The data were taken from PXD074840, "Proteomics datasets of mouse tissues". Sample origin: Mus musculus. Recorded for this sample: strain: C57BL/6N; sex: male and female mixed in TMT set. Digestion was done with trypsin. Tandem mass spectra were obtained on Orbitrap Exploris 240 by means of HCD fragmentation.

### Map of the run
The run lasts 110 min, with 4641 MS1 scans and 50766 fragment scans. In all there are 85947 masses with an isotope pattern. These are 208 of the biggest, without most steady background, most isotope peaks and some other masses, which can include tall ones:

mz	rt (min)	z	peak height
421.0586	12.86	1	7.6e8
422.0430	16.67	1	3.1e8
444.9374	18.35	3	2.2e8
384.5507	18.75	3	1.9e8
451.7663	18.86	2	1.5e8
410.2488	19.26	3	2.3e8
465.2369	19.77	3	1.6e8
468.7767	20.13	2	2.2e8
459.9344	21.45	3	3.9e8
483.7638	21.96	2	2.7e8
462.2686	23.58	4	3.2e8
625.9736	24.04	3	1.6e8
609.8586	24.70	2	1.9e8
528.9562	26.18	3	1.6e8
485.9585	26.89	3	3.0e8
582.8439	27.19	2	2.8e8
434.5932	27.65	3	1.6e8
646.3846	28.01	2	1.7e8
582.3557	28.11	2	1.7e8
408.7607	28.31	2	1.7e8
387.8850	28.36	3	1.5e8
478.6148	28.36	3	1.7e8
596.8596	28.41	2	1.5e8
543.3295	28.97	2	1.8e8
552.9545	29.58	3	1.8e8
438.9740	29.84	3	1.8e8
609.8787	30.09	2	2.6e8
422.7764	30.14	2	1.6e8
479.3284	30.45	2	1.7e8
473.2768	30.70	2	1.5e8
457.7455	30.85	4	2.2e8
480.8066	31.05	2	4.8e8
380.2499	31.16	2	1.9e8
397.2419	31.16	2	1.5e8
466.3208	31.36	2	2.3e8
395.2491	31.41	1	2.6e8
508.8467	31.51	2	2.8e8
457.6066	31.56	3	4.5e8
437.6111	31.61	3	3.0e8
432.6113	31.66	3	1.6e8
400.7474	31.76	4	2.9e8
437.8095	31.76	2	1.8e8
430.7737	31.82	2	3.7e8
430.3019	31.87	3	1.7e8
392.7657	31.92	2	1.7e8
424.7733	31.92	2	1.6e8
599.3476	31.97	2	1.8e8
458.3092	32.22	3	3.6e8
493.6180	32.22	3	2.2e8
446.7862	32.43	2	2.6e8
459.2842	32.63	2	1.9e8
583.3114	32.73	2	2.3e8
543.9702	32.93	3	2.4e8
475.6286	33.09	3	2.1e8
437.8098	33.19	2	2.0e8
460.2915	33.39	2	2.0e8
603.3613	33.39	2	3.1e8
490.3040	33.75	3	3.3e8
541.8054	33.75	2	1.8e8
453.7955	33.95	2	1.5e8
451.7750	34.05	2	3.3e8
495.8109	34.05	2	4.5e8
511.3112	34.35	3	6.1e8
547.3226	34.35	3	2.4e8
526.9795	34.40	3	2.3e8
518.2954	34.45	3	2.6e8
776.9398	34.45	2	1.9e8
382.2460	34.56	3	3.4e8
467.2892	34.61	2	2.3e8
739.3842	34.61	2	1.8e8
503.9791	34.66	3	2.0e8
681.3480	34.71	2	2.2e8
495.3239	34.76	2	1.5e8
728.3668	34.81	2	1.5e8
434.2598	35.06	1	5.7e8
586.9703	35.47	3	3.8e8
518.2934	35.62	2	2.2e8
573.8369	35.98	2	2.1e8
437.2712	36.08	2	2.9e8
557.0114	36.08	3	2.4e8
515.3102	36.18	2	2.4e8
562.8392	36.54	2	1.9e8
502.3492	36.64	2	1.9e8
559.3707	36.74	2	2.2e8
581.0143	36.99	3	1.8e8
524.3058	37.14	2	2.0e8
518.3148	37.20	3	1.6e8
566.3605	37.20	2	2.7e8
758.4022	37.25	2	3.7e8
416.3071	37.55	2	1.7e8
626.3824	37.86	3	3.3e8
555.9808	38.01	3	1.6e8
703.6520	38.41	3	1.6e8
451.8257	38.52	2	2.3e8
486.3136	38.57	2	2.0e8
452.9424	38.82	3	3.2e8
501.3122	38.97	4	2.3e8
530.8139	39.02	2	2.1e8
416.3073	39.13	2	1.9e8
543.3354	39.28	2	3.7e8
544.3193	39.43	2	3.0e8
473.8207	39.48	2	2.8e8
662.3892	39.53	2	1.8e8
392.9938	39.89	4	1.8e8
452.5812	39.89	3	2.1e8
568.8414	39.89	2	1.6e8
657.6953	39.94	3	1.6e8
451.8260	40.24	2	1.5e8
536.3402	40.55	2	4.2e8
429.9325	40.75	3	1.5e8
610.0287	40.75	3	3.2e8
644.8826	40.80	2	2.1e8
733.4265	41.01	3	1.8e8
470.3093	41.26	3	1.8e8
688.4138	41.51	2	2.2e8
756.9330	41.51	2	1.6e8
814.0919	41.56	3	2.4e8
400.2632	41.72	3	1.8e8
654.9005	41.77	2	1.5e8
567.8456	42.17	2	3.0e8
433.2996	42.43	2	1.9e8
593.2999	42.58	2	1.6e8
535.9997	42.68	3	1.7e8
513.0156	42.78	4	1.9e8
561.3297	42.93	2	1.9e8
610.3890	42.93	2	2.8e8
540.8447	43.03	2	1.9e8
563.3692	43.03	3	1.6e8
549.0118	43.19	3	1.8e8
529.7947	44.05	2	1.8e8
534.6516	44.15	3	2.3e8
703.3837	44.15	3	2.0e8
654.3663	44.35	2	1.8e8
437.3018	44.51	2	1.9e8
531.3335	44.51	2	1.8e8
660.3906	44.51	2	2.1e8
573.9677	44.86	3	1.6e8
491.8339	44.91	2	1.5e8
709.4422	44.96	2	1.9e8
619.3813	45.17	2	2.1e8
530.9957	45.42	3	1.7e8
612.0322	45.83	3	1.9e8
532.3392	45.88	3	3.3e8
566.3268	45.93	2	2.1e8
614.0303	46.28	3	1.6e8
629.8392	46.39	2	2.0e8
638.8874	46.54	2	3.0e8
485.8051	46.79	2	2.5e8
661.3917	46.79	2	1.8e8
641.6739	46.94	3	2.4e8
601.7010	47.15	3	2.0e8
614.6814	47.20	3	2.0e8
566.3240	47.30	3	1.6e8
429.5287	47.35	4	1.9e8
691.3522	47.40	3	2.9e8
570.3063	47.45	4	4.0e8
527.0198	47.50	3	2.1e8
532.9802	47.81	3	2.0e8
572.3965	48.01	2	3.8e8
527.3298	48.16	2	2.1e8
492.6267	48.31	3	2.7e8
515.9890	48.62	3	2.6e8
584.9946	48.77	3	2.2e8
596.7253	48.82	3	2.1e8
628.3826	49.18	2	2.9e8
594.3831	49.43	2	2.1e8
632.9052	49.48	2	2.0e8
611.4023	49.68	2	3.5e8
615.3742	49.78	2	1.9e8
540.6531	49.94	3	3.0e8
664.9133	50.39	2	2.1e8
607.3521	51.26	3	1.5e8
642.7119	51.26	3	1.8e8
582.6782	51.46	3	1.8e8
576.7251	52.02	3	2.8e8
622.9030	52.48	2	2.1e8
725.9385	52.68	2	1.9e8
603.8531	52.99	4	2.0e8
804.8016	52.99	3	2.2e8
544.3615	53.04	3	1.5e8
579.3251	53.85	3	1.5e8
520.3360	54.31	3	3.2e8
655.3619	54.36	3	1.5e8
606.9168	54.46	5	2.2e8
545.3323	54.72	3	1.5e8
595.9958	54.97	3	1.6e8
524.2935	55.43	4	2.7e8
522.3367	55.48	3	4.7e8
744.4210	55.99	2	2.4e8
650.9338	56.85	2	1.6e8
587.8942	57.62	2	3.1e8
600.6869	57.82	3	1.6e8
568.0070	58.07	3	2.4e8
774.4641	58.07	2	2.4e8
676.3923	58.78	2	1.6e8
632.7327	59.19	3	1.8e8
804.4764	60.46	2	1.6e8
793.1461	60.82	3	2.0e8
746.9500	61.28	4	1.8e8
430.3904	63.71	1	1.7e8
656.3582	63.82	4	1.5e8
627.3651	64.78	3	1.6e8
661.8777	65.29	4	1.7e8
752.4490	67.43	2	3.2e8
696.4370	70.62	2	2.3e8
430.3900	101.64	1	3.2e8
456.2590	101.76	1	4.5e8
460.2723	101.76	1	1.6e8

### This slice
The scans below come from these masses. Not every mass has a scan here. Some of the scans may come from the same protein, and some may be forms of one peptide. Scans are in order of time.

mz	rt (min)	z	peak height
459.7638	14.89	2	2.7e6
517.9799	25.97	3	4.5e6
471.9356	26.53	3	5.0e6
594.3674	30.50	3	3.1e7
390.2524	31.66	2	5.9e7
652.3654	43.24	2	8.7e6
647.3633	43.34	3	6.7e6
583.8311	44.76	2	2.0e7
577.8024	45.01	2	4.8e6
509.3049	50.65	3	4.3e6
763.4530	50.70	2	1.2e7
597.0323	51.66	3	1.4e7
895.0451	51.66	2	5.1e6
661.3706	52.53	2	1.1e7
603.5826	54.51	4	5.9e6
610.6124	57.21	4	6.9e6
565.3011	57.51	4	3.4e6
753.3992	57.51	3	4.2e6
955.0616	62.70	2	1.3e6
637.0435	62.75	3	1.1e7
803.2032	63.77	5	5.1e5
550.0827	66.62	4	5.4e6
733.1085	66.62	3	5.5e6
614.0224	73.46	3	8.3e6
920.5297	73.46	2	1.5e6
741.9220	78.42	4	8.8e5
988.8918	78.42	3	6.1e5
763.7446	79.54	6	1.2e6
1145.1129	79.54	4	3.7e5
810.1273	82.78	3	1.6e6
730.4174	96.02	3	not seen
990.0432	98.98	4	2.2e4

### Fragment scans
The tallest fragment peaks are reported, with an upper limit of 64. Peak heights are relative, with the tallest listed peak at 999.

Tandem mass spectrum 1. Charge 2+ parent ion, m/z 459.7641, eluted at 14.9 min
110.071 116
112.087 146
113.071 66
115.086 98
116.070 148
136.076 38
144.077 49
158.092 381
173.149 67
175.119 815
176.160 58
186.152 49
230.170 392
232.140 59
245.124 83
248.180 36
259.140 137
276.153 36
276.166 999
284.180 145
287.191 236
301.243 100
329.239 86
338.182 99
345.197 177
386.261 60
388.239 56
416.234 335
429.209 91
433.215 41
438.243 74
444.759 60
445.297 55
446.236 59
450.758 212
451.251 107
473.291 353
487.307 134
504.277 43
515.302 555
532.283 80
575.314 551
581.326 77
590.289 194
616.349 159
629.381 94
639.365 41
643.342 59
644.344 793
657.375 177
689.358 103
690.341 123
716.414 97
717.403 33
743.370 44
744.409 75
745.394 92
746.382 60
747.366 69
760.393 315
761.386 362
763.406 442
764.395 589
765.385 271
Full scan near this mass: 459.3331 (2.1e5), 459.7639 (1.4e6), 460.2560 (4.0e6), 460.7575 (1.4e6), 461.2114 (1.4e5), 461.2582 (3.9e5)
Top candidate: [+229.1629]-VGSPSSR (high)
Source protein: Acylphosphatase-2 (Acyp2, P56375)
Matched peaks:
112.087: imm R-NH3
158.092: y1-NH3
175.119: y1
230.170: tag ion
245.124: y2-NH3
301.243: a1
329.239: b1
386.261: b2
429.209: y4-NH3
445.297: a3
446.236: y4
450.758: p-H2O^2
451.251: p-NH3^2
473.291: b3
590.289: y6
629.381: a5
639.365: b5-H2O
657.375: b5
716.414: a6
744.409: b6

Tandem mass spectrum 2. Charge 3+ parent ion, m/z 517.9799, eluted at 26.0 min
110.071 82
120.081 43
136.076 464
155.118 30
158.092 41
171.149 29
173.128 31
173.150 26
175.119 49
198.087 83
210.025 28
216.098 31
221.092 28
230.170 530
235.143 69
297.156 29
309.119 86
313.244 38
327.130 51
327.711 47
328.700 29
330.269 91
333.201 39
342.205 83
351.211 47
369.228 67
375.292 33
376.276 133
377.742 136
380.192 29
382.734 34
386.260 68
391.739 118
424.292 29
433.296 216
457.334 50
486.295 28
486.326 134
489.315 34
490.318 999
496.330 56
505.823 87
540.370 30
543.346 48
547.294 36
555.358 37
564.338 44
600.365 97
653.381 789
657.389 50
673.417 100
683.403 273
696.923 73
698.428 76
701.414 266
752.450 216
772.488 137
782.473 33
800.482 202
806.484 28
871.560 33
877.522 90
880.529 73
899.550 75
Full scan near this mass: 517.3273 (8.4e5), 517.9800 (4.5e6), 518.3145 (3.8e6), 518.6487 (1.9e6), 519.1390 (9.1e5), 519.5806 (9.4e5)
Top candidate: K[+229.1629]QGGTVVYGGK[+229.1629] (very high)
Source protein: Alpha-aminoadipic semialdehyde dehydrogenase (Aldh7a1, Q9DBF1)
Matched peaks:
136.076: imm Y
198.087: int. GGT-H2O
216.098: int. GGT
221.092: int. YG
230.170: tag ion
330.269: a1
342.205: b5-H2O^2
351.211: b5^2
376.276: y1
391.739: b6-H2O^2
433.296: y2
486.326: b2
490.318: y3
543.346: b3
600.365: b4
653.381: y4
673.417: a5
683.403: b5-H2O
701.414: b5
752.450: y5
772.488: a6
782.473: b6-H2O
800.482: b6
871.560: a7
899.550: b7

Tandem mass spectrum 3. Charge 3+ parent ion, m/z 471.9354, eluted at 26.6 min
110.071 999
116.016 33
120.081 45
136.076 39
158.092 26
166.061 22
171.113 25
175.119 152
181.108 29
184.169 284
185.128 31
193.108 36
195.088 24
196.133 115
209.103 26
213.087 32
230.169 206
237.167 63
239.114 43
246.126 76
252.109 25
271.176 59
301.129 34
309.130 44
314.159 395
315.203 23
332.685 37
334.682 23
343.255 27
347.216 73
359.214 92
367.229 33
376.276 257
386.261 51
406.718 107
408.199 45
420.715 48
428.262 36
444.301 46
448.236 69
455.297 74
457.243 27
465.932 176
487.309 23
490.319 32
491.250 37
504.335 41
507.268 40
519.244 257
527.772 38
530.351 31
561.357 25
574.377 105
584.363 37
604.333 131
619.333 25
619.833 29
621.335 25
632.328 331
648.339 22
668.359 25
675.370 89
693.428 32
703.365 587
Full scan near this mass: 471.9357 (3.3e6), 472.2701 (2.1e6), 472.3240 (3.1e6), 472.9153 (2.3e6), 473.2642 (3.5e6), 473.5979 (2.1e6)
Top candidate: [+229.1629]-EC[+57.0215]LAHTPK[+229.1629] (very high)
Source protein: Glutathione S-transferase omega-1 (Gsto1, O09131)
Matched peaks:
110.071: imm H
181.108: int. AH-CO
185.128: int. LA
209.103: int. AH
230.169: tag ion
237.167: y2^2
239.114: int. HT
347.216: y4-H2O^2
359.214: b1
376.276: y1
420.715: b5^2
465.932: p-H2O^3
491.250: a2
519.244: b2
574.377: y3
604.333: a3
632.328: b3
675.370: a4
693.428: y4-H2O
703.365: b4

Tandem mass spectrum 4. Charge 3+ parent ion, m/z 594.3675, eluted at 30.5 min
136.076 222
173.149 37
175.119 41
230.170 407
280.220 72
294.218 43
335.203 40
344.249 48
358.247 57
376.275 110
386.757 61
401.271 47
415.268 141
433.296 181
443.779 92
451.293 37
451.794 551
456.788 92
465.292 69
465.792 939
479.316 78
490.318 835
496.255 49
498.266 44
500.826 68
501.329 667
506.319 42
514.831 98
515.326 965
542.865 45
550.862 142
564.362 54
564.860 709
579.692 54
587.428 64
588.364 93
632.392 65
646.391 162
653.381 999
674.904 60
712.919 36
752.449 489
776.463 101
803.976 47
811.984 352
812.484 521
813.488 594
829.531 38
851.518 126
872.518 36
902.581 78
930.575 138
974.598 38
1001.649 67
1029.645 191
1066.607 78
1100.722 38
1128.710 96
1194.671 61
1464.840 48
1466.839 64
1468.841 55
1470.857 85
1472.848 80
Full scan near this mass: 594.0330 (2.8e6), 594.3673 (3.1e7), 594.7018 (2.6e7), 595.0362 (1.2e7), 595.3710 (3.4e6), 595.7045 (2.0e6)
Compared with scan 2, this peptide measures about 229.16 Da heavier. The peaks in common include scan 2's y1, y2, y3, y4 and y5. Shifted by that mass, divided by the ion's charge: scan 2's b4 to 829.531, b5 to 930.575, b5^2 to 465.792, b6 to 1029.645, b7 to 1128.710.
Top candidate: [+229.1629]-K[+229.1629]QGGTVVYGGK[+229.1629] (very high)
Source protein: Alpha-aminoadipic semialdehyde dehydrogenase (Aldh7a1, Q9DBF1)
Matched peaks:
136.076: imm Y
230.170: tag ion
294.218: b1^2
358.247: b2^2
376.275: y1
386.757: b3^2
415.268: b4^2
433.296: y2
456.788: b5-H2O^2
465.792: b5^2
490.318: y3
506.319: b6-H2O^2
515.326: b6^2
564.860: b7^2
587.428: b1
588.364: p-H2O^3
646.391: b8^2
653.381: y4
674.904: b9^2
752.449: y5
829.531: b4
851.518: y6
902.581: a5
930.575: b5
1001.649: a6
1029.645: b6
1066.607: y9
1100.722: a7
1128.710: b7
1194.671: y10

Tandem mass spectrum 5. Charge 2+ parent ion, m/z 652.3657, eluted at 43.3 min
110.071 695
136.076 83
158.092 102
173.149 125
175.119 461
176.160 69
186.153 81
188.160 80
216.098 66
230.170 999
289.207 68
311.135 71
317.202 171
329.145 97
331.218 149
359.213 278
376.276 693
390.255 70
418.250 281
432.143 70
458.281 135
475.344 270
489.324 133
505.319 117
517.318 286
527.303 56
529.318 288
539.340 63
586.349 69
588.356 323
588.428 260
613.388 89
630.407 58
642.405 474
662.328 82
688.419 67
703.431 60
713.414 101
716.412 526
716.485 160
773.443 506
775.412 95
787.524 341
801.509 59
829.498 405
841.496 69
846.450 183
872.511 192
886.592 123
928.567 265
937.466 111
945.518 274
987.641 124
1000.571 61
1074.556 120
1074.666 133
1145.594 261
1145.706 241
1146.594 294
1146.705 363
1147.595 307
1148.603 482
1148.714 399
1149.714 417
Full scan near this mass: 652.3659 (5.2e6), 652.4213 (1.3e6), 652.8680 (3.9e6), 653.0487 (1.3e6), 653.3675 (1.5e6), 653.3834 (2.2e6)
Top candidate: [+229.1629]-EVALMVQER (very high)
Source protein: Alpha-aminoadipic semialdehyde dehydrogenase (Aldh7a1, Q9DBF1)
Matched peaks:
158.092: y1-NH3
175.119: y1
230.170: tag ion
331.218: a1
359.213: b1
458.281: b2
529.318: b3
642.405: b4
662.328: y5
773.443: b5
775.412: y6
846.450: y7
872.511: b6
945.518: y8
1000.571: b7
Probably co-isolated: [+229.1629]-STVAQLVK[+229.1629]/2 at m/z 652.42, with y1 376.276, b2 418.250, y2 475.344, b3 517.318, b4 588.356, y3 588.428, b5 716.412, y4 716.485, y5 787.524, b6 829.498, y6 886.592, b7 928.567, y7 987.641

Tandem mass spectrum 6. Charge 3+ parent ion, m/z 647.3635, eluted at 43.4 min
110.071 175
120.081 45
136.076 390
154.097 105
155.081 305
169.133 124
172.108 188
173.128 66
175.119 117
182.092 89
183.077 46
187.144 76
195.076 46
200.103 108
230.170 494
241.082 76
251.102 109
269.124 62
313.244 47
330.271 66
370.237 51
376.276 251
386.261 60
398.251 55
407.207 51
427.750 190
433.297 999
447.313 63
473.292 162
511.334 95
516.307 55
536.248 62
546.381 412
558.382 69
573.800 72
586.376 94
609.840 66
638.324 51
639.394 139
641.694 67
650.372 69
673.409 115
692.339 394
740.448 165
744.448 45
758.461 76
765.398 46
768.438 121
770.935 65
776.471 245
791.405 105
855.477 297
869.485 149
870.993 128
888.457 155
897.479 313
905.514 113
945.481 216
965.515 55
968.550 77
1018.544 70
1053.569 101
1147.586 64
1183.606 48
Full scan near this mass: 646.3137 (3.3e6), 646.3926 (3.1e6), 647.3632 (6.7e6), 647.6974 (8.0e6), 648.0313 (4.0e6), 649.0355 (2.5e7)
Top candidate: QASLK[+229.1629]DYEETIGK[+229.1629] (very high)
Source protein: Alpha-aminoadipic semialdehyde dehydrogenase (Aldh7a1, Q9DBF1)
Matched peaks:
136.076: imm Y
172.108: a2
182.092: b2-H2O
183.077: b2-NH3
200.103: b2
230.170: tag ion
269.124: b3-H2O
370.237: b5-H2O^2
376.276: y1
427.750: b6-H2O^2
433.297: y2
473.292: int. K[+229.1629]D
546.381: y3
558.382: int. SLK[+229.1629]
573.800: b8-H2O^2
586.376: int. LK[+229.1629]D
638.324: b9-H2O^2
641.694: p-NH3^3
673.409: int. SLK[+229.1629]D
740.448: b5-NH3
758.461: y5-H2O
765.398: int. K[+229.1629]DYE
770.935: y9^2
776.471: y5
855.477: b6-NH3
870.993: y11^2
905.514: y6
1018.544: b7-NH3
1147.586: b8-NH3
1183.606: y8

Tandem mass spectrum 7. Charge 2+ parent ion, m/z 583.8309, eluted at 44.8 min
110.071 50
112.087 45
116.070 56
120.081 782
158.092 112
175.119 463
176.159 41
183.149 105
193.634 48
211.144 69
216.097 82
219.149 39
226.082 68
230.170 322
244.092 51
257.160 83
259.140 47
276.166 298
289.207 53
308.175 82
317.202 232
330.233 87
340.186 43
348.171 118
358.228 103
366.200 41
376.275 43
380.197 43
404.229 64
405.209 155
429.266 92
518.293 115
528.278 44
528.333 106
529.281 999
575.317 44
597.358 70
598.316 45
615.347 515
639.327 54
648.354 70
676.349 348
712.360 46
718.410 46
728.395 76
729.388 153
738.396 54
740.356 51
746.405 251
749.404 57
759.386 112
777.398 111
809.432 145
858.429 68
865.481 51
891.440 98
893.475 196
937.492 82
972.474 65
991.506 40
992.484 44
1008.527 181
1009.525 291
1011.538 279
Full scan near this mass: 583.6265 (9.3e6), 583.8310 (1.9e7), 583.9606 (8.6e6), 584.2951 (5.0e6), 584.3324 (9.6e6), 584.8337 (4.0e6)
Top candidate: [+229.1629]-QAVSMFVR (very high)
Source protein: Alpha-aminoadipic semialdehyde dehydrogenase (Aldh7a1, Q9DBF1)
Matched peaks:
112.087: imm R-NH3
120.081: imm F
158.092: y1-NH3
175.119: y1
230.170: tag ion
257.160: y2-NH3
330.233: a1
358.228: b1
404.229: y3-NH3
429.266: b2
528.333: b3
575.317: p-NH3^2
597.358: b4-H2O
639.327: y5
718.410: a5
728.395: b5-H2O
738.396: y6
746.405: b5
809.432: y7
865.481: a6
893.475: b6
Probably co-isolated: [+229.1629]-SPDFTNENPLETR/3 at m/z 583.63, with y2 276.166, y3 405.209, y4 518.293, b3 529.281, y5 615.347, b4 676.349, y6 729.388, b5 777.398, y7 858.429, b6 891.440, y8 972.474

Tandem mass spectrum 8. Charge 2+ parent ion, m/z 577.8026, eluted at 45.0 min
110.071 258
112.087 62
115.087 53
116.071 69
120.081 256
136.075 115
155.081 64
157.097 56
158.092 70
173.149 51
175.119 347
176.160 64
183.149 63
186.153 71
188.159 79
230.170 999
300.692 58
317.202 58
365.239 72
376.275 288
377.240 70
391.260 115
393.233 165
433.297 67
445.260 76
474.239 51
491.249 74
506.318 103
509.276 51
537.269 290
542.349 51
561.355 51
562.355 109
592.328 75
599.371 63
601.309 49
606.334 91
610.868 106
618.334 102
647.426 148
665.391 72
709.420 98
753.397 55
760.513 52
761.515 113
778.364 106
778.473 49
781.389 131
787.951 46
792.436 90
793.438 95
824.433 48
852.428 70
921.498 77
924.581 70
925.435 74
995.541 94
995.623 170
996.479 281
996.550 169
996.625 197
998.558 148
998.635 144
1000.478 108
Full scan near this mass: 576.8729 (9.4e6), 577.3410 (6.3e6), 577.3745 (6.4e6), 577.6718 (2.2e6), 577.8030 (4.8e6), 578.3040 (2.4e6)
Top candidate: [+229.1629]-FC[+57.0215]PFAQR (very high)
Source protein: Glutathione S-transferase omega-1 (Gsto1, O09131)
Matched peaks:
112.087: imm R-NH3
120.081: imm F
158.092: y1-NH3
175.119: y1
230.170: tag ion
377.240: b1
509.276: a2
537.269: b2
601.309: y5-NH3
606.334: a3
618.334: y5
753.397: a4
778.364: y6
781.389: b4
824.433: a5
852.428: b5

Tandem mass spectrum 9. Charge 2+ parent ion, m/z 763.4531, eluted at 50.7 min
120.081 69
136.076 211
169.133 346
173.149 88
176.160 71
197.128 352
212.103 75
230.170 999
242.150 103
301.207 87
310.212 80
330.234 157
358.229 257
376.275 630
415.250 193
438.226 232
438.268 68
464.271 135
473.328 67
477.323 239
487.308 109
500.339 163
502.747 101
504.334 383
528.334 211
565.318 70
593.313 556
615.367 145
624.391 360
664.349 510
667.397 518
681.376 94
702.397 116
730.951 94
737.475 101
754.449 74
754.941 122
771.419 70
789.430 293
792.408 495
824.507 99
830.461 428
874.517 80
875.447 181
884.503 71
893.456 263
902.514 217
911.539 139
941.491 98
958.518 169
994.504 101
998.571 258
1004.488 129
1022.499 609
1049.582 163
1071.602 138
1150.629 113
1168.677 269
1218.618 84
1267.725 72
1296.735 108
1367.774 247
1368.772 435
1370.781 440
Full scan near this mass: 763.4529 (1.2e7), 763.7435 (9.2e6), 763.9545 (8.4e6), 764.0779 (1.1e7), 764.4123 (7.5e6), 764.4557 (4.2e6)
Top candidate: [+229.1629]-QGLSSSIFTK[+229.1629] (very high)
Source protein: Alpha-aminoadipic semialdehyde dehydrogenase (Aldh7a1, Q9DBF1)
Matched peaks:
120.081: imm F
230.170: tag ion
330.234: a1
358.229: b1
376.275: y1
415.250: b2
477.323: y2
500.339: a3
528.334: b3
615.367: b4
624.391: y3
702.397: b5
737.475: y4
754.449: p-H2O^2
754.941: p-NH3^2
771.419: b6-H2O
789.430: b6
824.507: y5
874.517: a7
884.503: b7-H2O
902.514: b7
911.539: y6
998.571: y7
1049.582: b8
1150.629: b9
1168.677: y9
Probably co-isolated: [+229.1629]-AYEAQTEPVLQYYQK[+229.1629]/3 at m/z 763.74, with b2 464.271, y2 504.334, b3 593.313, b4 664.349, y3 667.397, b5 792.408, y4 830.461, b6 893.456, y5 958.518, b7 1022.499, y6 1071.602, b9 1218.618, y8 1267.725

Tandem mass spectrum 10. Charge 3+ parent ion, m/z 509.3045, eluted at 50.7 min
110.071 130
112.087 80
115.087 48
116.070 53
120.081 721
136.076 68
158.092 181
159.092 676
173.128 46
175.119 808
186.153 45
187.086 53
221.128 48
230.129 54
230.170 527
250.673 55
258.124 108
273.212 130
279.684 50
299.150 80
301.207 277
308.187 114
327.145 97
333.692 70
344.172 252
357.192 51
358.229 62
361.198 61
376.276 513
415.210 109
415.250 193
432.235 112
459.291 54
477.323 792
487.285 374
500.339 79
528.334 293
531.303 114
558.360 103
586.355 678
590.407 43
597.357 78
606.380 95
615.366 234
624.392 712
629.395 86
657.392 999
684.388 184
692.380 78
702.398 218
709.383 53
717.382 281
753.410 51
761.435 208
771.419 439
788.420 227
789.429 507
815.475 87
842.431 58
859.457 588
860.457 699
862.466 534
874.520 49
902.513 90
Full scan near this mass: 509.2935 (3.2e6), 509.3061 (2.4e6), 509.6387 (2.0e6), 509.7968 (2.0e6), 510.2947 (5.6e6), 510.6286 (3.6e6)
The same neutral mass as scan 9, in a different charge state and at about the same time. The peaks in common include that scan's b3, b4, b5, b6, b7, y1, y2 and y3.
Top candidate: [+229.1629]-QGLSSSIFTK[+229.1629] (very high)
Source protein: Alpha-aminoadipic semialdehyde dehydrogenase (Aldh7a1, Q9DBF1)
Matched peaks:
120.081: imm F
230.170: tag ion
358.229: b1
376.276: y1
415.250: b2
477.323: y2
500.339: a3
528.334: b3
597.357: b4-H2O
606.380: y3-H2O
615.366: b4
624.392: y3
684.388: b5-H2O
702.398: b5
761.435: a6
771.419: b6-H2O
789.429: b6
874.520: a7
902.513: b7

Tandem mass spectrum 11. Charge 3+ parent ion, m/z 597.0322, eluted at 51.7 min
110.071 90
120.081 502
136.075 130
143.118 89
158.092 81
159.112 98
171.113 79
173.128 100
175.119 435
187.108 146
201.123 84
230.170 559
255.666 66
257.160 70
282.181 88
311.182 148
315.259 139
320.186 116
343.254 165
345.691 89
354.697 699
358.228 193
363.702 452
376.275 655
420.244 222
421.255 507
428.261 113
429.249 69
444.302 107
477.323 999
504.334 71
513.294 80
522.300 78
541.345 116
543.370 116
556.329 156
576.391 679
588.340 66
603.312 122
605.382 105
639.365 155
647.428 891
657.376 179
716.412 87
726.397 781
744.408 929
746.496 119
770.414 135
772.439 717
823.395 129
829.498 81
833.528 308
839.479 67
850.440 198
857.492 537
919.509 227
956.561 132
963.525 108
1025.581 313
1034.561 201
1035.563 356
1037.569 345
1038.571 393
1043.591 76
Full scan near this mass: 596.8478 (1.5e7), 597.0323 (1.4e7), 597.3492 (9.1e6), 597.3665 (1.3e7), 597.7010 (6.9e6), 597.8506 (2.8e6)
Top candidate: [+229.1629]-GAPTTSLVSVAVTK[+229.1629] (very high)
Source protein: Alpha-aminoadipic semialdehyde dehydrogenase (Aldh7a1, Q9DBF1)
Matched peaks:
143.118: int. VA-CO
159.112: int. VS-CO
171.113: int. VA
173.128: int. SL-CO
187.108: int. VS
201.123: int. SL
230.170: tag ion
358.228: b2
376.275: y1
477.323: y2
556.329: b4
576.391: y3
639.365: b5-H2O
647.428: y4
657.376: b5
716.412: a6
726.397: b6-H2O
744.408: b6
746.496: y5
829.498: a7
833.528: y6
839.479: b7-H2O
857.492: b7
956.561: b8
1025.581: b9-H2O
1043.591: b9
Probably co-isolated: [+229.1629]-LTVNDFVR/2 at m/z 596.85, with y1 175.119, y3 421.255, b2 444.302, b3 543.370, b5 772.439, y7 850.440, b6 919.509

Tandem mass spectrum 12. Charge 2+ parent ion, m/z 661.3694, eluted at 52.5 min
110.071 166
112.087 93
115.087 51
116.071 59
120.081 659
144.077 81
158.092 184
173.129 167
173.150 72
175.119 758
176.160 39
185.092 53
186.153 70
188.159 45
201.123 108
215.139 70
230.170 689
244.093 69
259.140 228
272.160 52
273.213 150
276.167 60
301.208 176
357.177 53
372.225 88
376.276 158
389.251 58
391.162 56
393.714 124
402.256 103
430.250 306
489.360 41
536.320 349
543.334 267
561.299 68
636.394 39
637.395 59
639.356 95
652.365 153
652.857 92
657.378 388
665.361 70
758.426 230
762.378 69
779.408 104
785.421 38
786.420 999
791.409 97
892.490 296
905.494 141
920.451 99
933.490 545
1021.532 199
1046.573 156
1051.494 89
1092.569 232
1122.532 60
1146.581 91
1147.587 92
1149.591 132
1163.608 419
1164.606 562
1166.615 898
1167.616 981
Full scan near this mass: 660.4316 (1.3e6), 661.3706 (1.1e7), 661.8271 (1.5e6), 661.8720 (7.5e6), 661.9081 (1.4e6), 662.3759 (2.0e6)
Top candidate: [+229.1629]-AELNEFLTR (very high)
Source protein: Small ribosomal subunit protein uS3 (Rps3, P62908)
Matched peaks:
112.087: imm R-NH3
120.081: imm F
158.092: y1-NH3
175.119: y1
215.139: int. LT
230.170: tag ion
244.093: int. NE
259.140: y2-NH3
273.213: a1
276.167: y2
301.208: b1
357.177: int. ELN
372.225: y3-NH3
389.251: y3
391.162: int. NEF
402.256: a2
430.250: b2
536.320: y4
543.334: b3
652.365: p-H2O^2
652.857: p-NH3^2
657.378: b4
665.361: y5
758.426: a5
762.378: y6-NH3
779.408: y6
786.420: b5
892.490: y7
905.494: a6
933.490: b6
1021.532: y8
1046.573: b7

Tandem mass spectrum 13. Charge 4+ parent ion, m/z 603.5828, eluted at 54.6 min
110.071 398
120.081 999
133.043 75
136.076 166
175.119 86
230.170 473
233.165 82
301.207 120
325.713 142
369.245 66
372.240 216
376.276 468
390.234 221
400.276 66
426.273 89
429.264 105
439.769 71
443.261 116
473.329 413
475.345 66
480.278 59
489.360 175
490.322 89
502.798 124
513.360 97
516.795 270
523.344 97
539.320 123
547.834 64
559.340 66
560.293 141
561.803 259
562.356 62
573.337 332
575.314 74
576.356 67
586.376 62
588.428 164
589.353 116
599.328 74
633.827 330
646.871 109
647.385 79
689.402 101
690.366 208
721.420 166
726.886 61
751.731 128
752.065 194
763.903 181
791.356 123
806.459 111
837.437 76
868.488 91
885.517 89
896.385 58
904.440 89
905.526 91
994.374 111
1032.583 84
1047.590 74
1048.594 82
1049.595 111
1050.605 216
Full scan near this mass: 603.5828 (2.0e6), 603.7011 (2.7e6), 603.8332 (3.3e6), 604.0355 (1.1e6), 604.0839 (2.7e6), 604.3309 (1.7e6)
Top candidate: [+229.1629]-RPPSAFFLFC[+57.0215]SENRPK[+229.1629] (very high)
Source protein: High mobility group protein B2 (Hmgb2, P30681)
Matched peaks:
120.081: imm F
133.043: imm C(cam)
230.170: tag ion
372.240: y4^2
376.276: y1
443.261: b6^2
473.329: y2
480.278: y6^2
516.795: b7^2
560.293: y7^2
573.337: b8^2
599.328: p-NH3^4
633.827: y8^2
646.871: b9^2
690.366: y9^2
721.420: b5-NH3
726.886: b10^2
763.903: y10^2
837.437: y11^2
868.488: b6-NH3
885.517: b6
1032.583: b7

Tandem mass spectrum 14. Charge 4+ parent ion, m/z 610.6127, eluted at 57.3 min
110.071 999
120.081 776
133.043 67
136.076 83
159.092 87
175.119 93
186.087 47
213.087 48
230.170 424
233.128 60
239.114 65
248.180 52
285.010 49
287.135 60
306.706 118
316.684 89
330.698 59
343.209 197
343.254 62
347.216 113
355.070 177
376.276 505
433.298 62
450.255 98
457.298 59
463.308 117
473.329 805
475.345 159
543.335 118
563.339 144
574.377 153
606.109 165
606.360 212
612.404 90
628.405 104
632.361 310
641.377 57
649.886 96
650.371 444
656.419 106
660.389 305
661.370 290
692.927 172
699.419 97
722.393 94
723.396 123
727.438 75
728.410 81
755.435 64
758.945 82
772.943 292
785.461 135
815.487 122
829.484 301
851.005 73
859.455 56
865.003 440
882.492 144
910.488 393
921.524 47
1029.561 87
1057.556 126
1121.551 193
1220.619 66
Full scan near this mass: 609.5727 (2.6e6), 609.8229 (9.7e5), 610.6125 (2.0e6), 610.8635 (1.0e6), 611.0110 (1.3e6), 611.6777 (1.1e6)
Top candidate: [+229.1629]-LEALELK[+229.1629]EC[+57.0215]LAHTPK[+229.1629] (very high)
Source protein: Glutathione S-transferase omega-1 (Gsto1, O09131)
Matched peaks:
110.071: imm H
133.043: imm C(cam)
230.170: tag ion
239.114: int. HT
343.254: b1
347.216: y4-H2O^2
376.276: y1
473.329: y2
543.335: b3
574.377: y3
606.109: p-H2O^4
606.360: p-NH3^4
628.405: b7^2
656.419: b4
692.927: b8^2
772.943: b9^2
785.461: b5
829.484: b10^2
865.003: b11^2

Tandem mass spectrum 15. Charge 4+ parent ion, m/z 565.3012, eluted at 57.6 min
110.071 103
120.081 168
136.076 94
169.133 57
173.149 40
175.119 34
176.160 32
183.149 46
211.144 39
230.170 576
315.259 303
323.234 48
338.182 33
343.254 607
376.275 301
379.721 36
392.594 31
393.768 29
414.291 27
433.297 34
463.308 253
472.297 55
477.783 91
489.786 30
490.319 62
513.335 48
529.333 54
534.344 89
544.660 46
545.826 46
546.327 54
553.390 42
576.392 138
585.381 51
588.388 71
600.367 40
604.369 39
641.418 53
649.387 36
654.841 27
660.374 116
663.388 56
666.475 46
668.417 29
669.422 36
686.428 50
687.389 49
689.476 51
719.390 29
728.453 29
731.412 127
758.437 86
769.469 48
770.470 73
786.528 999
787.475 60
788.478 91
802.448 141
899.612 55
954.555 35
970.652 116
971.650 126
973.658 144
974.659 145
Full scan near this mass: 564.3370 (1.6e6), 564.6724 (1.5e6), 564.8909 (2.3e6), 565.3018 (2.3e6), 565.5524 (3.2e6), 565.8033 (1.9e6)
Top candidate: [+229.1629]-LWMAAMQQDPVASSHK[+229.1629] (very high)
Source protein: Glutathione S-transferase omega-1 (Gsto1, O09131)
Matched peaks:
110.071: imm H
230.170: tag ion
315.259: a1
343.254: b1
376.275: y1
379.721: y5^2
477.783: y7^2
513.335: y2
529.333: b2
600.367: y3
654.841: y10-NH3^2
660.374: b3
731.412: b4
758.437: y5
802.448: b5
954.555: y7
Probably co-isolated: [+229.1629]-ELLTTLQEASK[+229.1629]/3 at m/z 564.34, with y2 463.308, b2 472.297, y3 534.344, b3 585.381, y4 663.388, b4 686.428, b5 787.475

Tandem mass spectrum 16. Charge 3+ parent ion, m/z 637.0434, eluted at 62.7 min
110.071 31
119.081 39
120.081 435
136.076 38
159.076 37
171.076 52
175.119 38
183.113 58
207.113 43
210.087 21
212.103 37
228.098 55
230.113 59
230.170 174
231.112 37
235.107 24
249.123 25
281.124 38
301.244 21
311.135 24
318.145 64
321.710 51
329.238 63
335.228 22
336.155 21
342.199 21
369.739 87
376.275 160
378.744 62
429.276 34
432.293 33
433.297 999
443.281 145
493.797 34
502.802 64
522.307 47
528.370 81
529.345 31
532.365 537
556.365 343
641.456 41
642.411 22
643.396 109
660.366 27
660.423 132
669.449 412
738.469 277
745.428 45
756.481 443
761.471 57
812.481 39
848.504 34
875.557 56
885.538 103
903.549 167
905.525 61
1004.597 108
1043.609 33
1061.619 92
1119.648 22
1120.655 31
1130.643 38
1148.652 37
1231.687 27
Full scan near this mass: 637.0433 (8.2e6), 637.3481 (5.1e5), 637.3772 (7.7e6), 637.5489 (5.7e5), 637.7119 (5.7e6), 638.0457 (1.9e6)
Top candidate: [+229.1629]-VNLLSFTGSTQVGK[+229.1629] (very high)
Source protein: Alpha-aminoadipic semialdehyde dehydrogenase (Aldh7a1, Q9DBF1)
Matched peaks:
120.081: imm F
159.076: int. TG
207.113: int. SF-CO
212.103: int. TQ-H2O
230.113: int. TQ
230.170: tag ion
231.112: int. FT-H2O
235.107: int. SF
249.123: int. FT
301.244: a1
318.145: int. SFT-H2O
329.238: b1
336.155: int. SFT
376.275: y1
433.297: y2
443.281: b2
528.370: a3
532.365: y3
556.365: b3
641.456: a4
642.411: y4-H2O
643.396: y4-NH3
660.423: y4
669.449: b4
738.469: b5-H2O
756.481: b5
761.471: y5
848.504: y6
875.557: a6
885.538: b6-H2O
903.549: b6
905.525: y7
1004.597: b7
1043.609: b8-H2O
1061.619: b8
1120.655: a9
1130.643: b9-H2O
1148.652: b9
1231.687: b10-H2O

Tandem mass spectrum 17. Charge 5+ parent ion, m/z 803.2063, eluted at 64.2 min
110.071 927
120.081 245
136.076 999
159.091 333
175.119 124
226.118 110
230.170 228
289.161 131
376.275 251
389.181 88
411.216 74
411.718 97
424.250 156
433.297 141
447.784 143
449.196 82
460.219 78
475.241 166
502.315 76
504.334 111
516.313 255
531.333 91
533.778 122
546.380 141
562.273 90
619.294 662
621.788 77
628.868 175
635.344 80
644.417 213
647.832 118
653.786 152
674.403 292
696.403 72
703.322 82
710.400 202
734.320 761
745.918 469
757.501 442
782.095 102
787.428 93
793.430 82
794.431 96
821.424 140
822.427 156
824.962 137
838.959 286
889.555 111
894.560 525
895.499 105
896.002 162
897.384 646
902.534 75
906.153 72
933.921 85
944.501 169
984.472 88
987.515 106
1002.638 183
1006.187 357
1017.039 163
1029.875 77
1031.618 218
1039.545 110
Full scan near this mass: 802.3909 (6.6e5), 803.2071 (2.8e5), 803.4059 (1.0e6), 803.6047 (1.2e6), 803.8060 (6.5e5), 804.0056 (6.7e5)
Top candidate: [+229.1629]-STLLIHHPQYAWLQDLGLREDNEGVYN[+0.9840]GSWGGR (very high)
Source protein: Alpha-aminoadipic semialdehyde dehydrogenase (Aldh7a1, Q9DBF1)
Matched peaks:
110.071: imm H
136.076: imm Y
159.091: imm W
175.119: y1
226.118: int. PQ
230.170: tag ion
289.161: y3
389.181: int. PQY
447.784: b6^2
449.196: y8^2
460.219: int. PQYA
475.241: y4
516.313: b7^2
531.333: b3
562.273: y5
619.294: y6
628.868: b9^2
644.417: b4
710.400: b10^2
734.320: y7
745.918: b11^2
757.501: b5
838.959: b12^2
894.560: b6
895.499: b13^2
896.002: b13^2+i
897.384: y8
906.153: b21^3
933.921: y17^2
1006.187: b24^3
1017.039: b15^2
1031.618: b7

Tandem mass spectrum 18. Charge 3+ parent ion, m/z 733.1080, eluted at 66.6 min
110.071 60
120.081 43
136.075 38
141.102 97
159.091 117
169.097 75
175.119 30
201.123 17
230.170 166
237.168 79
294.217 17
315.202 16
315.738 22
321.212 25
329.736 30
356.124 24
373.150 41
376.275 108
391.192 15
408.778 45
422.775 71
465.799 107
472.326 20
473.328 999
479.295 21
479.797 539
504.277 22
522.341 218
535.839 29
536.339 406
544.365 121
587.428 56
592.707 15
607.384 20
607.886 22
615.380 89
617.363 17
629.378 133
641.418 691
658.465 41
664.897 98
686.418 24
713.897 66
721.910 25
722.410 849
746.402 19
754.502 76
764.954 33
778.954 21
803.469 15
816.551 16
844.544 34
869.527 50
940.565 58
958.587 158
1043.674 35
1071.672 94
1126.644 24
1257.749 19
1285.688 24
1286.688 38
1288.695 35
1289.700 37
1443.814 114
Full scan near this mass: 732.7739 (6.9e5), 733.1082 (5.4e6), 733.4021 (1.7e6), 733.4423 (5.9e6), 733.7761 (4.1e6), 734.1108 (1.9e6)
Top candidate: [+229.1629]-K[+229.1629]AWNIWADIPAPK[+229.1629] (very high)
Source protein: Alpha-aminoadipic semialdehyde dehydrogenase (Aldh7a1, Q9DBF1)
Matched peaks:
141.102: int. PA-CO
159.091: imm W
169.097: int. PA
230.170: tag ion
237.168: y2^2
294.217: b1^2
321.212: y4^2
329.736: b2^2
373.150: int. WAD
376.275: y1
422.775: b3^2
473.328: y2
479.797: b4^2
536.339: b5^2
544.365: y3
587.428: b1
629.378: b6^2
641.418: y4
658.465: b2
664.897: b7^2
713.897: b8-NH3^2
722.410: b8^2
754.502: y5
778.954: b9^2
816.551: a3
844.544: b3
869.527: y6
940.565: y7
958.587: b4
1043.674: a5
1071.672: b5
1126.644: y8
1257.749: b6
1443.814: b8

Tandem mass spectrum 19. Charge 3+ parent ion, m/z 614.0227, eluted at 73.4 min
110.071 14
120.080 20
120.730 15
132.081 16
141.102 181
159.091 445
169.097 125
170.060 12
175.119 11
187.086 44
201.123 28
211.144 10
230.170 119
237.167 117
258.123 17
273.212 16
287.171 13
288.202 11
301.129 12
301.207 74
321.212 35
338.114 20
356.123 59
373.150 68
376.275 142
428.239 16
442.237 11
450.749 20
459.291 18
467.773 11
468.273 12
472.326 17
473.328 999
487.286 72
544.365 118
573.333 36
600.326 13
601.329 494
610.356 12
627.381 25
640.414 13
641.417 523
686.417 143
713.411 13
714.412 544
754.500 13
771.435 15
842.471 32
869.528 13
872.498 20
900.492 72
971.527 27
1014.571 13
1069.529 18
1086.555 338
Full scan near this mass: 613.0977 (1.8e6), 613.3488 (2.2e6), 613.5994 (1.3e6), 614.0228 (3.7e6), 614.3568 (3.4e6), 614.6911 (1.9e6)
Compared with scan 18, this peptide measures about 357.26 Da lighter. The peaks in common include that scan's y1, y2, y2^2, y3, y4, y4^2, y5 and y6. Shifted by that mass: scan 18's b2 to 301.207 (b1 here), b3 to 487.286 (b2 here), b4 to 601.329 (b3 here), b5 to 714.412 (b4 here), b6 to 900.492 (b5 here).
Top candidate: [+229.1629]-AWNIWADIPAPK[+229.1629] (very high)
Source protein: Alpha-aminoadipic semialdehyde dehydrogenase (Aldh7a1, Q9DBF1)
Matched peaks:
141.102: int. PA-CO
159.091: imm W
169.097: int. PA
211.144: int. IP
230.170: tag ion
237.167: y2^2
258.123: int. WA
273.212: a1
301.129: int. WN
301.207: b1
321.212: y4^2
373.150: int. WAD
376.275: y1
459.291: a2
473.328: y2
487.286: b2
544.365: y3
573.333: a3
601.329: b3
641.417: y4
686.417: a4
714.412: b4
754.500: y5
869.528: y6
872.498: a5
900.492: b5
971.527: b6
1069.529: b7-NH3
1086.555: b7

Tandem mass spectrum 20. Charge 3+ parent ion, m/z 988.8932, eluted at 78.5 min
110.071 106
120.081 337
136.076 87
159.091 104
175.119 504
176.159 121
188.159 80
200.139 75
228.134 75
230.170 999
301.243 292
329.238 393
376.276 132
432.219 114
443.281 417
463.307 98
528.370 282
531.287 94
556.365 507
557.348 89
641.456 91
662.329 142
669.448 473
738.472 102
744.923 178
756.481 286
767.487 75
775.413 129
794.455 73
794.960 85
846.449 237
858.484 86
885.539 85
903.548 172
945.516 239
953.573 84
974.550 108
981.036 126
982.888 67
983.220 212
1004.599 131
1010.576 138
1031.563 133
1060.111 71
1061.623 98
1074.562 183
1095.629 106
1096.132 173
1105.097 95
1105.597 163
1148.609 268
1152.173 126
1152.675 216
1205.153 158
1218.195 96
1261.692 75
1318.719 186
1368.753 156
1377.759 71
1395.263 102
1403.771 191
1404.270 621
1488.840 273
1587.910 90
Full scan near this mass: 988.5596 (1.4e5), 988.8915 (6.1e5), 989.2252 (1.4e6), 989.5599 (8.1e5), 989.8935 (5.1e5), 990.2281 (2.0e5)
Compared with scan 16, the neutral mass is about 1055.55 Da heavier. Recurring here: scan 16's b1, b2, b3, b4, b5, b6, b7 and b8. Moved by the same mass: scan 16's y2 to 1488.840 (y11 here), y3 to 1587.910 (y12 here).
Top candidate: [+229.1629]-VNLLSFTGSTQVGK[+229.1629]EVALMVQER (very high)
Source protein: Alpha-aminoadipic semialdehyde dehydrogenase (Aldh7a1, Q9DBF1)
Matched peaks:
120.081: imm F
175.119: y1
200.139: int. NL-CO
228.134: int. NL
230.170: tag ion
301.243: a1
329.238: b1
432.219: y3
443.281: b2
528.370: a3
531.287: y4
556.365: b3
641.456: a4
662.329: y5
669.448: b4
738.472: b5-H2O
744.923: y11^2
756.481: b5
775.413: y6
794.455: y12^2
794.960: y12^2+i
846.449: y7
858.484: y13^2
885.539: b6-H2O
903.548: b6
945.516: y8
981.036: y16^2
982.888: p-H2O^3
983.220: p-NH3^3
1004.599: b7
1010.576: b15^2
1031.563: y17^2
1060.111: b16^2
1061.623: b8
1074.562: y9
1095.629: b17^2
1096.132: b17^2+i
1105.097: y18^2
1105.597: y18^2+i
1148.609: y19^2
1152.173: b18^2
1152.675: b18^2+i
1205.153: y20^2
1261.692: y21^2
1318.719: y22^2
1377.759: b11
1488.840: y11
1587.910: y12

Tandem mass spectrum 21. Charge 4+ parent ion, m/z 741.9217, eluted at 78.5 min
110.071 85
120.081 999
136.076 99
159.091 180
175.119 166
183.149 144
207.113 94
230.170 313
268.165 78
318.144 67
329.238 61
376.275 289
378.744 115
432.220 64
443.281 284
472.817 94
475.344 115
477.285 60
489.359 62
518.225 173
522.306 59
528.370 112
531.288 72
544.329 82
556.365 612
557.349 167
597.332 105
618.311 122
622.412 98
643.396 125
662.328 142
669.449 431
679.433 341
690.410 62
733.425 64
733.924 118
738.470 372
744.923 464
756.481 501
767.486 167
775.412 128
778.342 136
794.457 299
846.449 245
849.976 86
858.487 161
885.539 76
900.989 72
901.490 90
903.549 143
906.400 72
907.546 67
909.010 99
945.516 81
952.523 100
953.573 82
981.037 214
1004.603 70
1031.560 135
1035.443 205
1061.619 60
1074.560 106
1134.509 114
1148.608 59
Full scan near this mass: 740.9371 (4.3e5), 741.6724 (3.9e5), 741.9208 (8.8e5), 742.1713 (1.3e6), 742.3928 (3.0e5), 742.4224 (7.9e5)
The same neutral mass as scan 20, in a different charge state and at about the same time. Recurring here: scan 20's y8, y9, y11^2, y12^2, y13^2, y16^2, y17^2 and y19^2.
Top candidate: [+229.1629]-VNLLSFTGSTQVGK[+229.1629]EVALMVQER (very high)
Source protein: Alpha-aminoadipic semialdehyde dehydrogenase (Aldh7a1, Q9DBF1)
Matched peaks:
120.081: imm F
175.119: y1
230.170: tag ion
329.238: b1
432.220: y3
443.281: b2
528.370: a3
531.288: y4
544.329: int. GK[+229.1629]E
556.365: b3
643.396: int. VGK[+229.1629]E
662.328: y5
669.449: b4
738.470: b5-H2O
744.923: y11^2
756.481: b5
775.412: y6
794.457: y12^2
846.449: y7
849.976: y13-NH3^2
858.487: y13^2
885.539: b6-H2O
903.549: b6
909.010: y14^2
945.516: y8
952.523: y15^2
981.037: y16^2
1004.603: b7
1031.560: y17^2
1061.619: b8
1074.560: y9
1148.608: y19^2

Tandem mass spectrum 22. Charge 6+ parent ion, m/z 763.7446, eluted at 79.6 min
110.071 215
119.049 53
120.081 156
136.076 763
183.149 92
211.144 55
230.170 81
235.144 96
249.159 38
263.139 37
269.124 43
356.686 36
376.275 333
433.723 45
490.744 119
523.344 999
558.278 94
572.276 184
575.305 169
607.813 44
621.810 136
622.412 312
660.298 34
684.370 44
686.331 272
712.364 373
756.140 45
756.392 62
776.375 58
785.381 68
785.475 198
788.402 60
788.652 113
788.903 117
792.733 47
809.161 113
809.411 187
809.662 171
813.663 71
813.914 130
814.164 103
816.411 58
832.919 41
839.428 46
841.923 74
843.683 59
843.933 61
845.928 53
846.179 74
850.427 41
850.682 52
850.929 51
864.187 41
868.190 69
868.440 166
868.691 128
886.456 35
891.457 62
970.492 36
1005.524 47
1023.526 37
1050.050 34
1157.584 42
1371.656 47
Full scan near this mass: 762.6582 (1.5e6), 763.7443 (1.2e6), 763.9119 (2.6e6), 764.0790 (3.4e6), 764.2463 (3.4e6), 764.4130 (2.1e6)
Top candidate: [+229.1629]-VMDHPGNYVEPTIVTGLAHDAPIVHQETFAPILYVFK[+229.1629] (very high)
Source protein: Alpha-aminoadipic semialdehyde dehydrogenase (Aldh7a1, Q9DBF1)
Matched peaks:
110.071: imm H
120.081: imm F
136.076: imm Y
183.149: int. PI-CO
211.144: int. PI
230.170: tag ion
235.144: int. YV-CO
263.139: int. YV
269.124: int. PGN
356.686: b4^2
376.275: y1
433.723: b6^2
490.744: b7^2
523.344: y2
572.276: b8^2
575.305: b3
621.810: b9^2
622.412: y3
660.298: int. PGNYVE
684.370: a4
686.331: b10^2
712.364: b4
776.375: b12-H2O^2
785.381: b12^2
785.475: y4
792.733: b20^3
809.411: b5
816.411: b21^3
832.919: b13-H2O^2
841.923: b13^2
886.456: b23^3
891.457: b14^2
970.492: b16^2
1371.656: b10

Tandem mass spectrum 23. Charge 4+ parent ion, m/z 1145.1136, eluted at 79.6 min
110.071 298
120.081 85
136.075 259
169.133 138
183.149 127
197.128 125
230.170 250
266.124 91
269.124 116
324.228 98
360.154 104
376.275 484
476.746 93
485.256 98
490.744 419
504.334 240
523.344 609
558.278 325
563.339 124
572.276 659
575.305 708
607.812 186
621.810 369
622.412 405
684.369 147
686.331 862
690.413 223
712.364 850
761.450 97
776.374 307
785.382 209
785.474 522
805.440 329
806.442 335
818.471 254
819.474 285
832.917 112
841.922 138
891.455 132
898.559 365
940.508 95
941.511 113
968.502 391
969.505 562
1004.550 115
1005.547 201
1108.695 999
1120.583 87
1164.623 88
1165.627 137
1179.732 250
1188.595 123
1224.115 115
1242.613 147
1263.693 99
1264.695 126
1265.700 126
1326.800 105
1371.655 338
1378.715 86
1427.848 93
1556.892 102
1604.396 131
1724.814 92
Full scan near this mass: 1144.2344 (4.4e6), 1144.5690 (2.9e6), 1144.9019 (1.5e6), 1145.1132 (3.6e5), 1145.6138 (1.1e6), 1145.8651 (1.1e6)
The same neutral mass as scan 22, in a different charge state and at about the same time. The peaks in common include scan 22's b10^2, b12^2, b13^2, b14^2, y1, y2, y3 and y4.
Top candidate: [+229.1629]-VMDHPGNYVEPTIVTGLAHDAPIVHQETFAPILYVFK[+229.1629] (very high)
Source protein: Alpha-aminoadipic semialdehyde dehydrogenase (Aldh7a1, Q9DBF1)
Matched peaks:
110.071: imm H
120.081: imm F
136.075: imm Y
230.170: tag ion
266.124: int. HQ
269.124: int. PGN
324.228: int. PIL
376.275: y1
490.744: b7^2
523.344: y2
572.276: b8^2
575.305: b3
621.810: b9^2
622.412: y3
684.369: a4
686.331: b10^2
712.364: b4
776.374: b12-H2O^2
785.382: b12^2
785.474: y4
832.917: b13-H2O^2
841.922: b13^2
891.455: b14^2
898.559: y5
1108.695: y7
1179.732: y8
1188.595: b20^2
1224.115: b21^2
1242.613: b9
1326.800: y9
1371.655: b10
1378.715: b24^2
1427.848: y10
1556.892: y11
Probably co-isolated: [+229.1629]-SFVQNYPVVSIEDPFDQDDWGAWQK[+229.1629]/3 at m/z 1143.57, with y2 504.334, b3 563.339, y3 690.413, y4 761.450, b5 805.440, y5 818.471, b6 968.502, y6 1004.550, b8 1164.623, b9 1263.693

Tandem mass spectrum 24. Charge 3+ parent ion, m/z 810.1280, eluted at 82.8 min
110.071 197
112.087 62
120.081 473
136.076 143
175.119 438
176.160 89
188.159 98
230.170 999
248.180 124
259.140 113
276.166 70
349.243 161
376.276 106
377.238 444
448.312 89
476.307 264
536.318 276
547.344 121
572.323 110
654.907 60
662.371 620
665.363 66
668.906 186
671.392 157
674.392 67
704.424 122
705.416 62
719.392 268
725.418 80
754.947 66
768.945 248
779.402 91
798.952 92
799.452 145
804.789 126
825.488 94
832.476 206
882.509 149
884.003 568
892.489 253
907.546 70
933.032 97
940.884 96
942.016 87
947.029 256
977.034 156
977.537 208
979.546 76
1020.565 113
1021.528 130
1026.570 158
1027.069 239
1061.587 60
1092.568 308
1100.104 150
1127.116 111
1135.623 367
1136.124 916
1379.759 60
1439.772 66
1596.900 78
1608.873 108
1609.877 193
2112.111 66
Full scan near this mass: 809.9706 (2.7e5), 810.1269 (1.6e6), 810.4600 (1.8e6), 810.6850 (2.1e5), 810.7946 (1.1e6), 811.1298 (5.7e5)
Relative to scan 12, the neutral mass is about 1106.64 Da heavier. Shared peaks include that scan's y1, y2, y4, y5, y6, y7 and y8.
Top candidate: [+229.1629]-FVADGIFK[+229.1629]AELNEFLTR (very high)
Source protein: Small ribosomal subunit protein uS3 (Rps3, P62908)
Matched peaks:
112.087: imm R-NH3
120.081: imm F
175.119: y1
230.170: tag ion
259.140: y2-NH3
276.166: y2
349.243: a1
377.238: b1
448.312: a2
476.307: b2
536.318: y4
547.344: b3
662.371: b4
665.363: y5
668.906: b8^2
704.424: b9^2
705.416: int. FK[+229.1629]AE
719.392: b5
725.418: y10^2
768.945: b10^2
779.402: y6
798.952: y11^2
799.452: y11^2+i
825.488: b11^2
832.476: b6
882.509: b12^2
884.003: y13^2
892.489: y7
947.029: b13^2
977.034: y15^2
977.537: y15^2+i
979.546: b7
1020.565: b14^2
1021.528: y8
1026.570: y16^2
1027.069: y16^2+i
1092.568: y9
1596.900: y11

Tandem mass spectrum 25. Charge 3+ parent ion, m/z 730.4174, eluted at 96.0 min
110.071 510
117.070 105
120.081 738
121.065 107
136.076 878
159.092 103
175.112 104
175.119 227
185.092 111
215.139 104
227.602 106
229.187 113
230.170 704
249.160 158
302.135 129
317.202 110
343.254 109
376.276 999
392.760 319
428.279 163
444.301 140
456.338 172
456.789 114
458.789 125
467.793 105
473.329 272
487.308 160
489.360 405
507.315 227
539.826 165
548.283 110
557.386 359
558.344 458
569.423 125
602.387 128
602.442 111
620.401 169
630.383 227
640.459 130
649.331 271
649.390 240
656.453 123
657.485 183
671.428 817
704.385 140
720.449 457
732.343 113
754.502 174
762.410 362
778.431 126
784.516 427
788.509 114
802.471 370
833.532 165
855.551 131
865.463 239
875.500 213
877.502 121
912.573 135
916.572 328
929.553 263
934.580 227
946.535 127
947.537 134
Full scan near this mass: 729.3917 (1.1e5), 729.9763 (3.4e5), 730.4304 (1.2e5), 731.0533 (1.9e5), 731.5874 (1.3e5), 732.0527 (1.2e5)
Top candidate: [+229.1629]-SVAALLAGTTEAILTPFER (very high)
Source protein: Mitochondrial nicotinamide adenine dinucleotide transporter SLC25A51 (Slc25a51, Q5HZI9)
Matched peaks:
120.081: imm F
175.119: y1
230.170: tag ion
302.135: int. TEA
317.202: b1
487.308: b3
548.283: y4
558.344: b4
649.331: y5
671.428: b5
762.410: y6
784.516: b6
855.551: b7
875.500: y7
912.573: b8
946.535: y8
947.537: y8+i

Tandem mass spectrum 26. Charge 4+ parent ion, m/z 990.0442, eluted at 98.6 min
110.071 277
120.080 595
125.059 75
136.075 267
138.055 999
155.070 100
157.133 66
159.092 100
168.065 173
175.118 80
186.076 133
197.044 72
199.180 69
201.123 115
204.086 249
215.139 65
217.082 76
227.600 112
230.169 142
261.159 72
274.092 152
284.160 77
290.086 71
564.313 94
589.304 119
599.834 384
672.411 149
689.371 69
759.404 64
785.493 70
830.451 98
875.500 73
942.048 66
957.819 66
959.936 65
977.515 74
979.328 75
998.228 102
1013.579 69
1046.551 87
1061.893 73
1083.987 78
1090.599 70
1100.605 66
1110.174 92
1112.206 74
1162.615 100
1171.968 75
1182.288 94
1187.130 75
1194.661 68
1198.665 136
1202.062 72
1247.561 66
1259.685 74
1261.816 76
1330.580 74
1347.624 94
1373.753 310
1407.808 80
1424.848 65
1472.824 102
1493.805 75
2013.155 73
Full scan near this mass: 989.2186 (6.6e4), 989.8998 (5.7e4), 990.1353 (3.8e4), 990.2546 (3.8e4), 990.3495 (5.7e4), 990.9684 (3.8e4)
Top candidate: [+229.1629]-SLLELGGNNAIIAFEDADLSLVVPSVLFAAVGTAGQR (high)
Source protein: Alpha-aminoadipic semialdehyde dehydrogenase (Aldh7a1, Q9DBF1)
Matched peaks:
120.080: imm F
175.118: y1
230.169: tag ion
284.160: int. VPS
589.304: y6
672.411: b4
759.404: y8
785.493: b5
830.451: y9
977.515: y10
1013.579: b8
1090.599: y11
1198.665: b10
1259.685: y13-NH3
1373.753: y14
1407.808: b12-NH3
1424.848: b12
1472.824: y15

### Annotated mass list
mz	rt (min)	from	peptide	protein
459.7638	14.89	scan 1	[+229.1629]-VGSPSSR	Acyp2
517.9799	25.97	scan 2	K[+229.1629]QGGTVVYGGK[+229.1629]	Aldh7a1
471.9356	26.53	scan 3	[+229.1629]-EC[+57.0215]LAHTPK[+229.1629]	Gsto1
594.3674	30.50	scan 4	[+229.1629]-K[+229.1629]QGGTVVYGGK[+229.1629]	Aldh7a1
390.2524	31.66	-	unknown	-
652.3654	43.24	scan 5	[+229.1629]-EVALMVQER	Aldh7a1
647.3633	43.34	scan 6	QASLK[+229.1629]DYEETIGK[+229.1629]	Aldh7a1
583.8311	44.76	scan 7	[+229.1629]-QAVSMFVR	Aldh7a1
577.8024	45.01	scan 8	[+229.1629]-FC[+57.0215]PFAQR	Gsto1
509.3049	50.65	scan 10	[+229.1629]-QGLSSSIFTK[+229.1629]	Aldh7a1
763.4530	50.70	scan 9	[+229.1629]-QGLSSSIFTK[+229.1629]	Aldh7a1
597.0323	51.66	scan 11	[+229.1629]-GAPTTSLVSVAVTK[+229.1629]	Aldh7a1
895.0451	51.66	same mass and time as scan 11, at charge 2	[+229.1629]-GAPTTSLVSVAVTK[+229.1629]	Aldh7a1
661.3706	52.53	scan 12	[+229.1629]-AELNEFLTR	Rps3
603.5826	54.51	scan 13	[+229.1629]-RPPSAFFLFC[+57.0215]SENRPK[+229.1629]	Hmgb2
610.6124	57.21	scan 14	[+229.1629]-LEALELK[+229.1629]EC[+57.0215]LAHTPK[+229.1629]	Gsto1
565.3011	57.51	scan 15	[+229.1629]-LWMAAMQQDPVASSHK[+229.1629]	Gsto1
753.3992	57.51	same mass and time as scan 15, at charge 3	[+229.1629]-LWMAAMQQDPVASSHK[+229.1629]	Gsto1
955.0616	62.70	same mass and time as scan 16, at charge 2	[+229.1629]-VNLLSFTGSTQVGK[+229.1629]	Aldh7a1
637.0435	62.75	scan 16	[+229.1629]-VNLLSFTGSTQVGK[+229.1629]	Aldh7a1
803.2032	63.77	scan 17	[+229.1629]-STLLIHHPQYAWLQDLGLREDNEGVYN[+0.9840]GSWGGR	Aldh7a1
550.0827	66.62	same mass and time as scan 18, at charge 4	[+229.1629]-K[+229.1629]AWNIWADIPAPK[+229.1629]	Aldh7a1
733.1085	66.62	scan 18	[+229.1629]-K[+229.1629]AWNIWADIPAPK[+229.1629]	Aldh7a1
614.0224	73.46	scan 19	[+229.1629]-AWNIWADIPAPK[+229.1629]	Aldh7a1
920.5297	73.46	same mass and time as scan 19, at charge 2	[+229.1629]-AWNIWADIPAPK[+229.1629]	Aldh7a1
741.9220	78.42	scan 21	[+229.1629]-VNLLSFTGSTQVGK[+229.1629]EVALMVQER	Aldh7a1
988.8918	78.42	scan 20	[+229.1629]-VNLLSFTGSTQVGK[+229.1629]EVALMVQER	Aldh7a1
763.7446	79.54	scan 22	[+229.1629]-VMDHPGNYVEPTIVTGLAHDAPIVHQETFAPILYVFK[+229.1629]	Aldh7a1
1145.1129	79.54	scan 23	[+229.1629]-VMDHPGNYVEPTIVTGLAHDAPIVHQETFAPILYVFK[+229.1629]	Aldh7a1
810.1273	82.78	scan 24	[+229.1629]-FVADGIFK[+229.1629]AELNEFLTR	Rps3
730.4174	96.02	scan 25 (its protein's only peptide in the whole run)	[+229.1629]-SVAALLAGTTEAILTPFER	Slc25a51 (rests on one peptide)
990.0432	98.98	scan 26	[+229.1629]-SLLELGGNNAIIAFEDADLSLVVPSVLFAAVGTAGQR	Aldh7a1

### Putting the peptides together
- Scans 2, 4, 5, 6, 7, 9, 10, 11, 16, 17, 18, 19, 20, 21, 22, 23 and 26: 13 peptides of Alpha-aminoadipic semialdehyde dehydrogenase (Aldh7a1, Q9DBF1). These scans cover residues 30-62, 82-94, 97-109, 219-232, 267-289, 293-329, 376-383, 390-437 and 453-462 of its 539 residues.
- Scans 3, 8, 14 and 15: 4 peptides of Glutathione S-transferase omega-1 (Gsto1, O09131). These scans cover residues 31-37, 183-197 and 200-215 of its 240 residues.
- Scans 12 and 24: 2 peptides of Small ribosomal subunit protein uS3 (Rps3, P62908). These scans cover residues 11-27 of its 243 residues.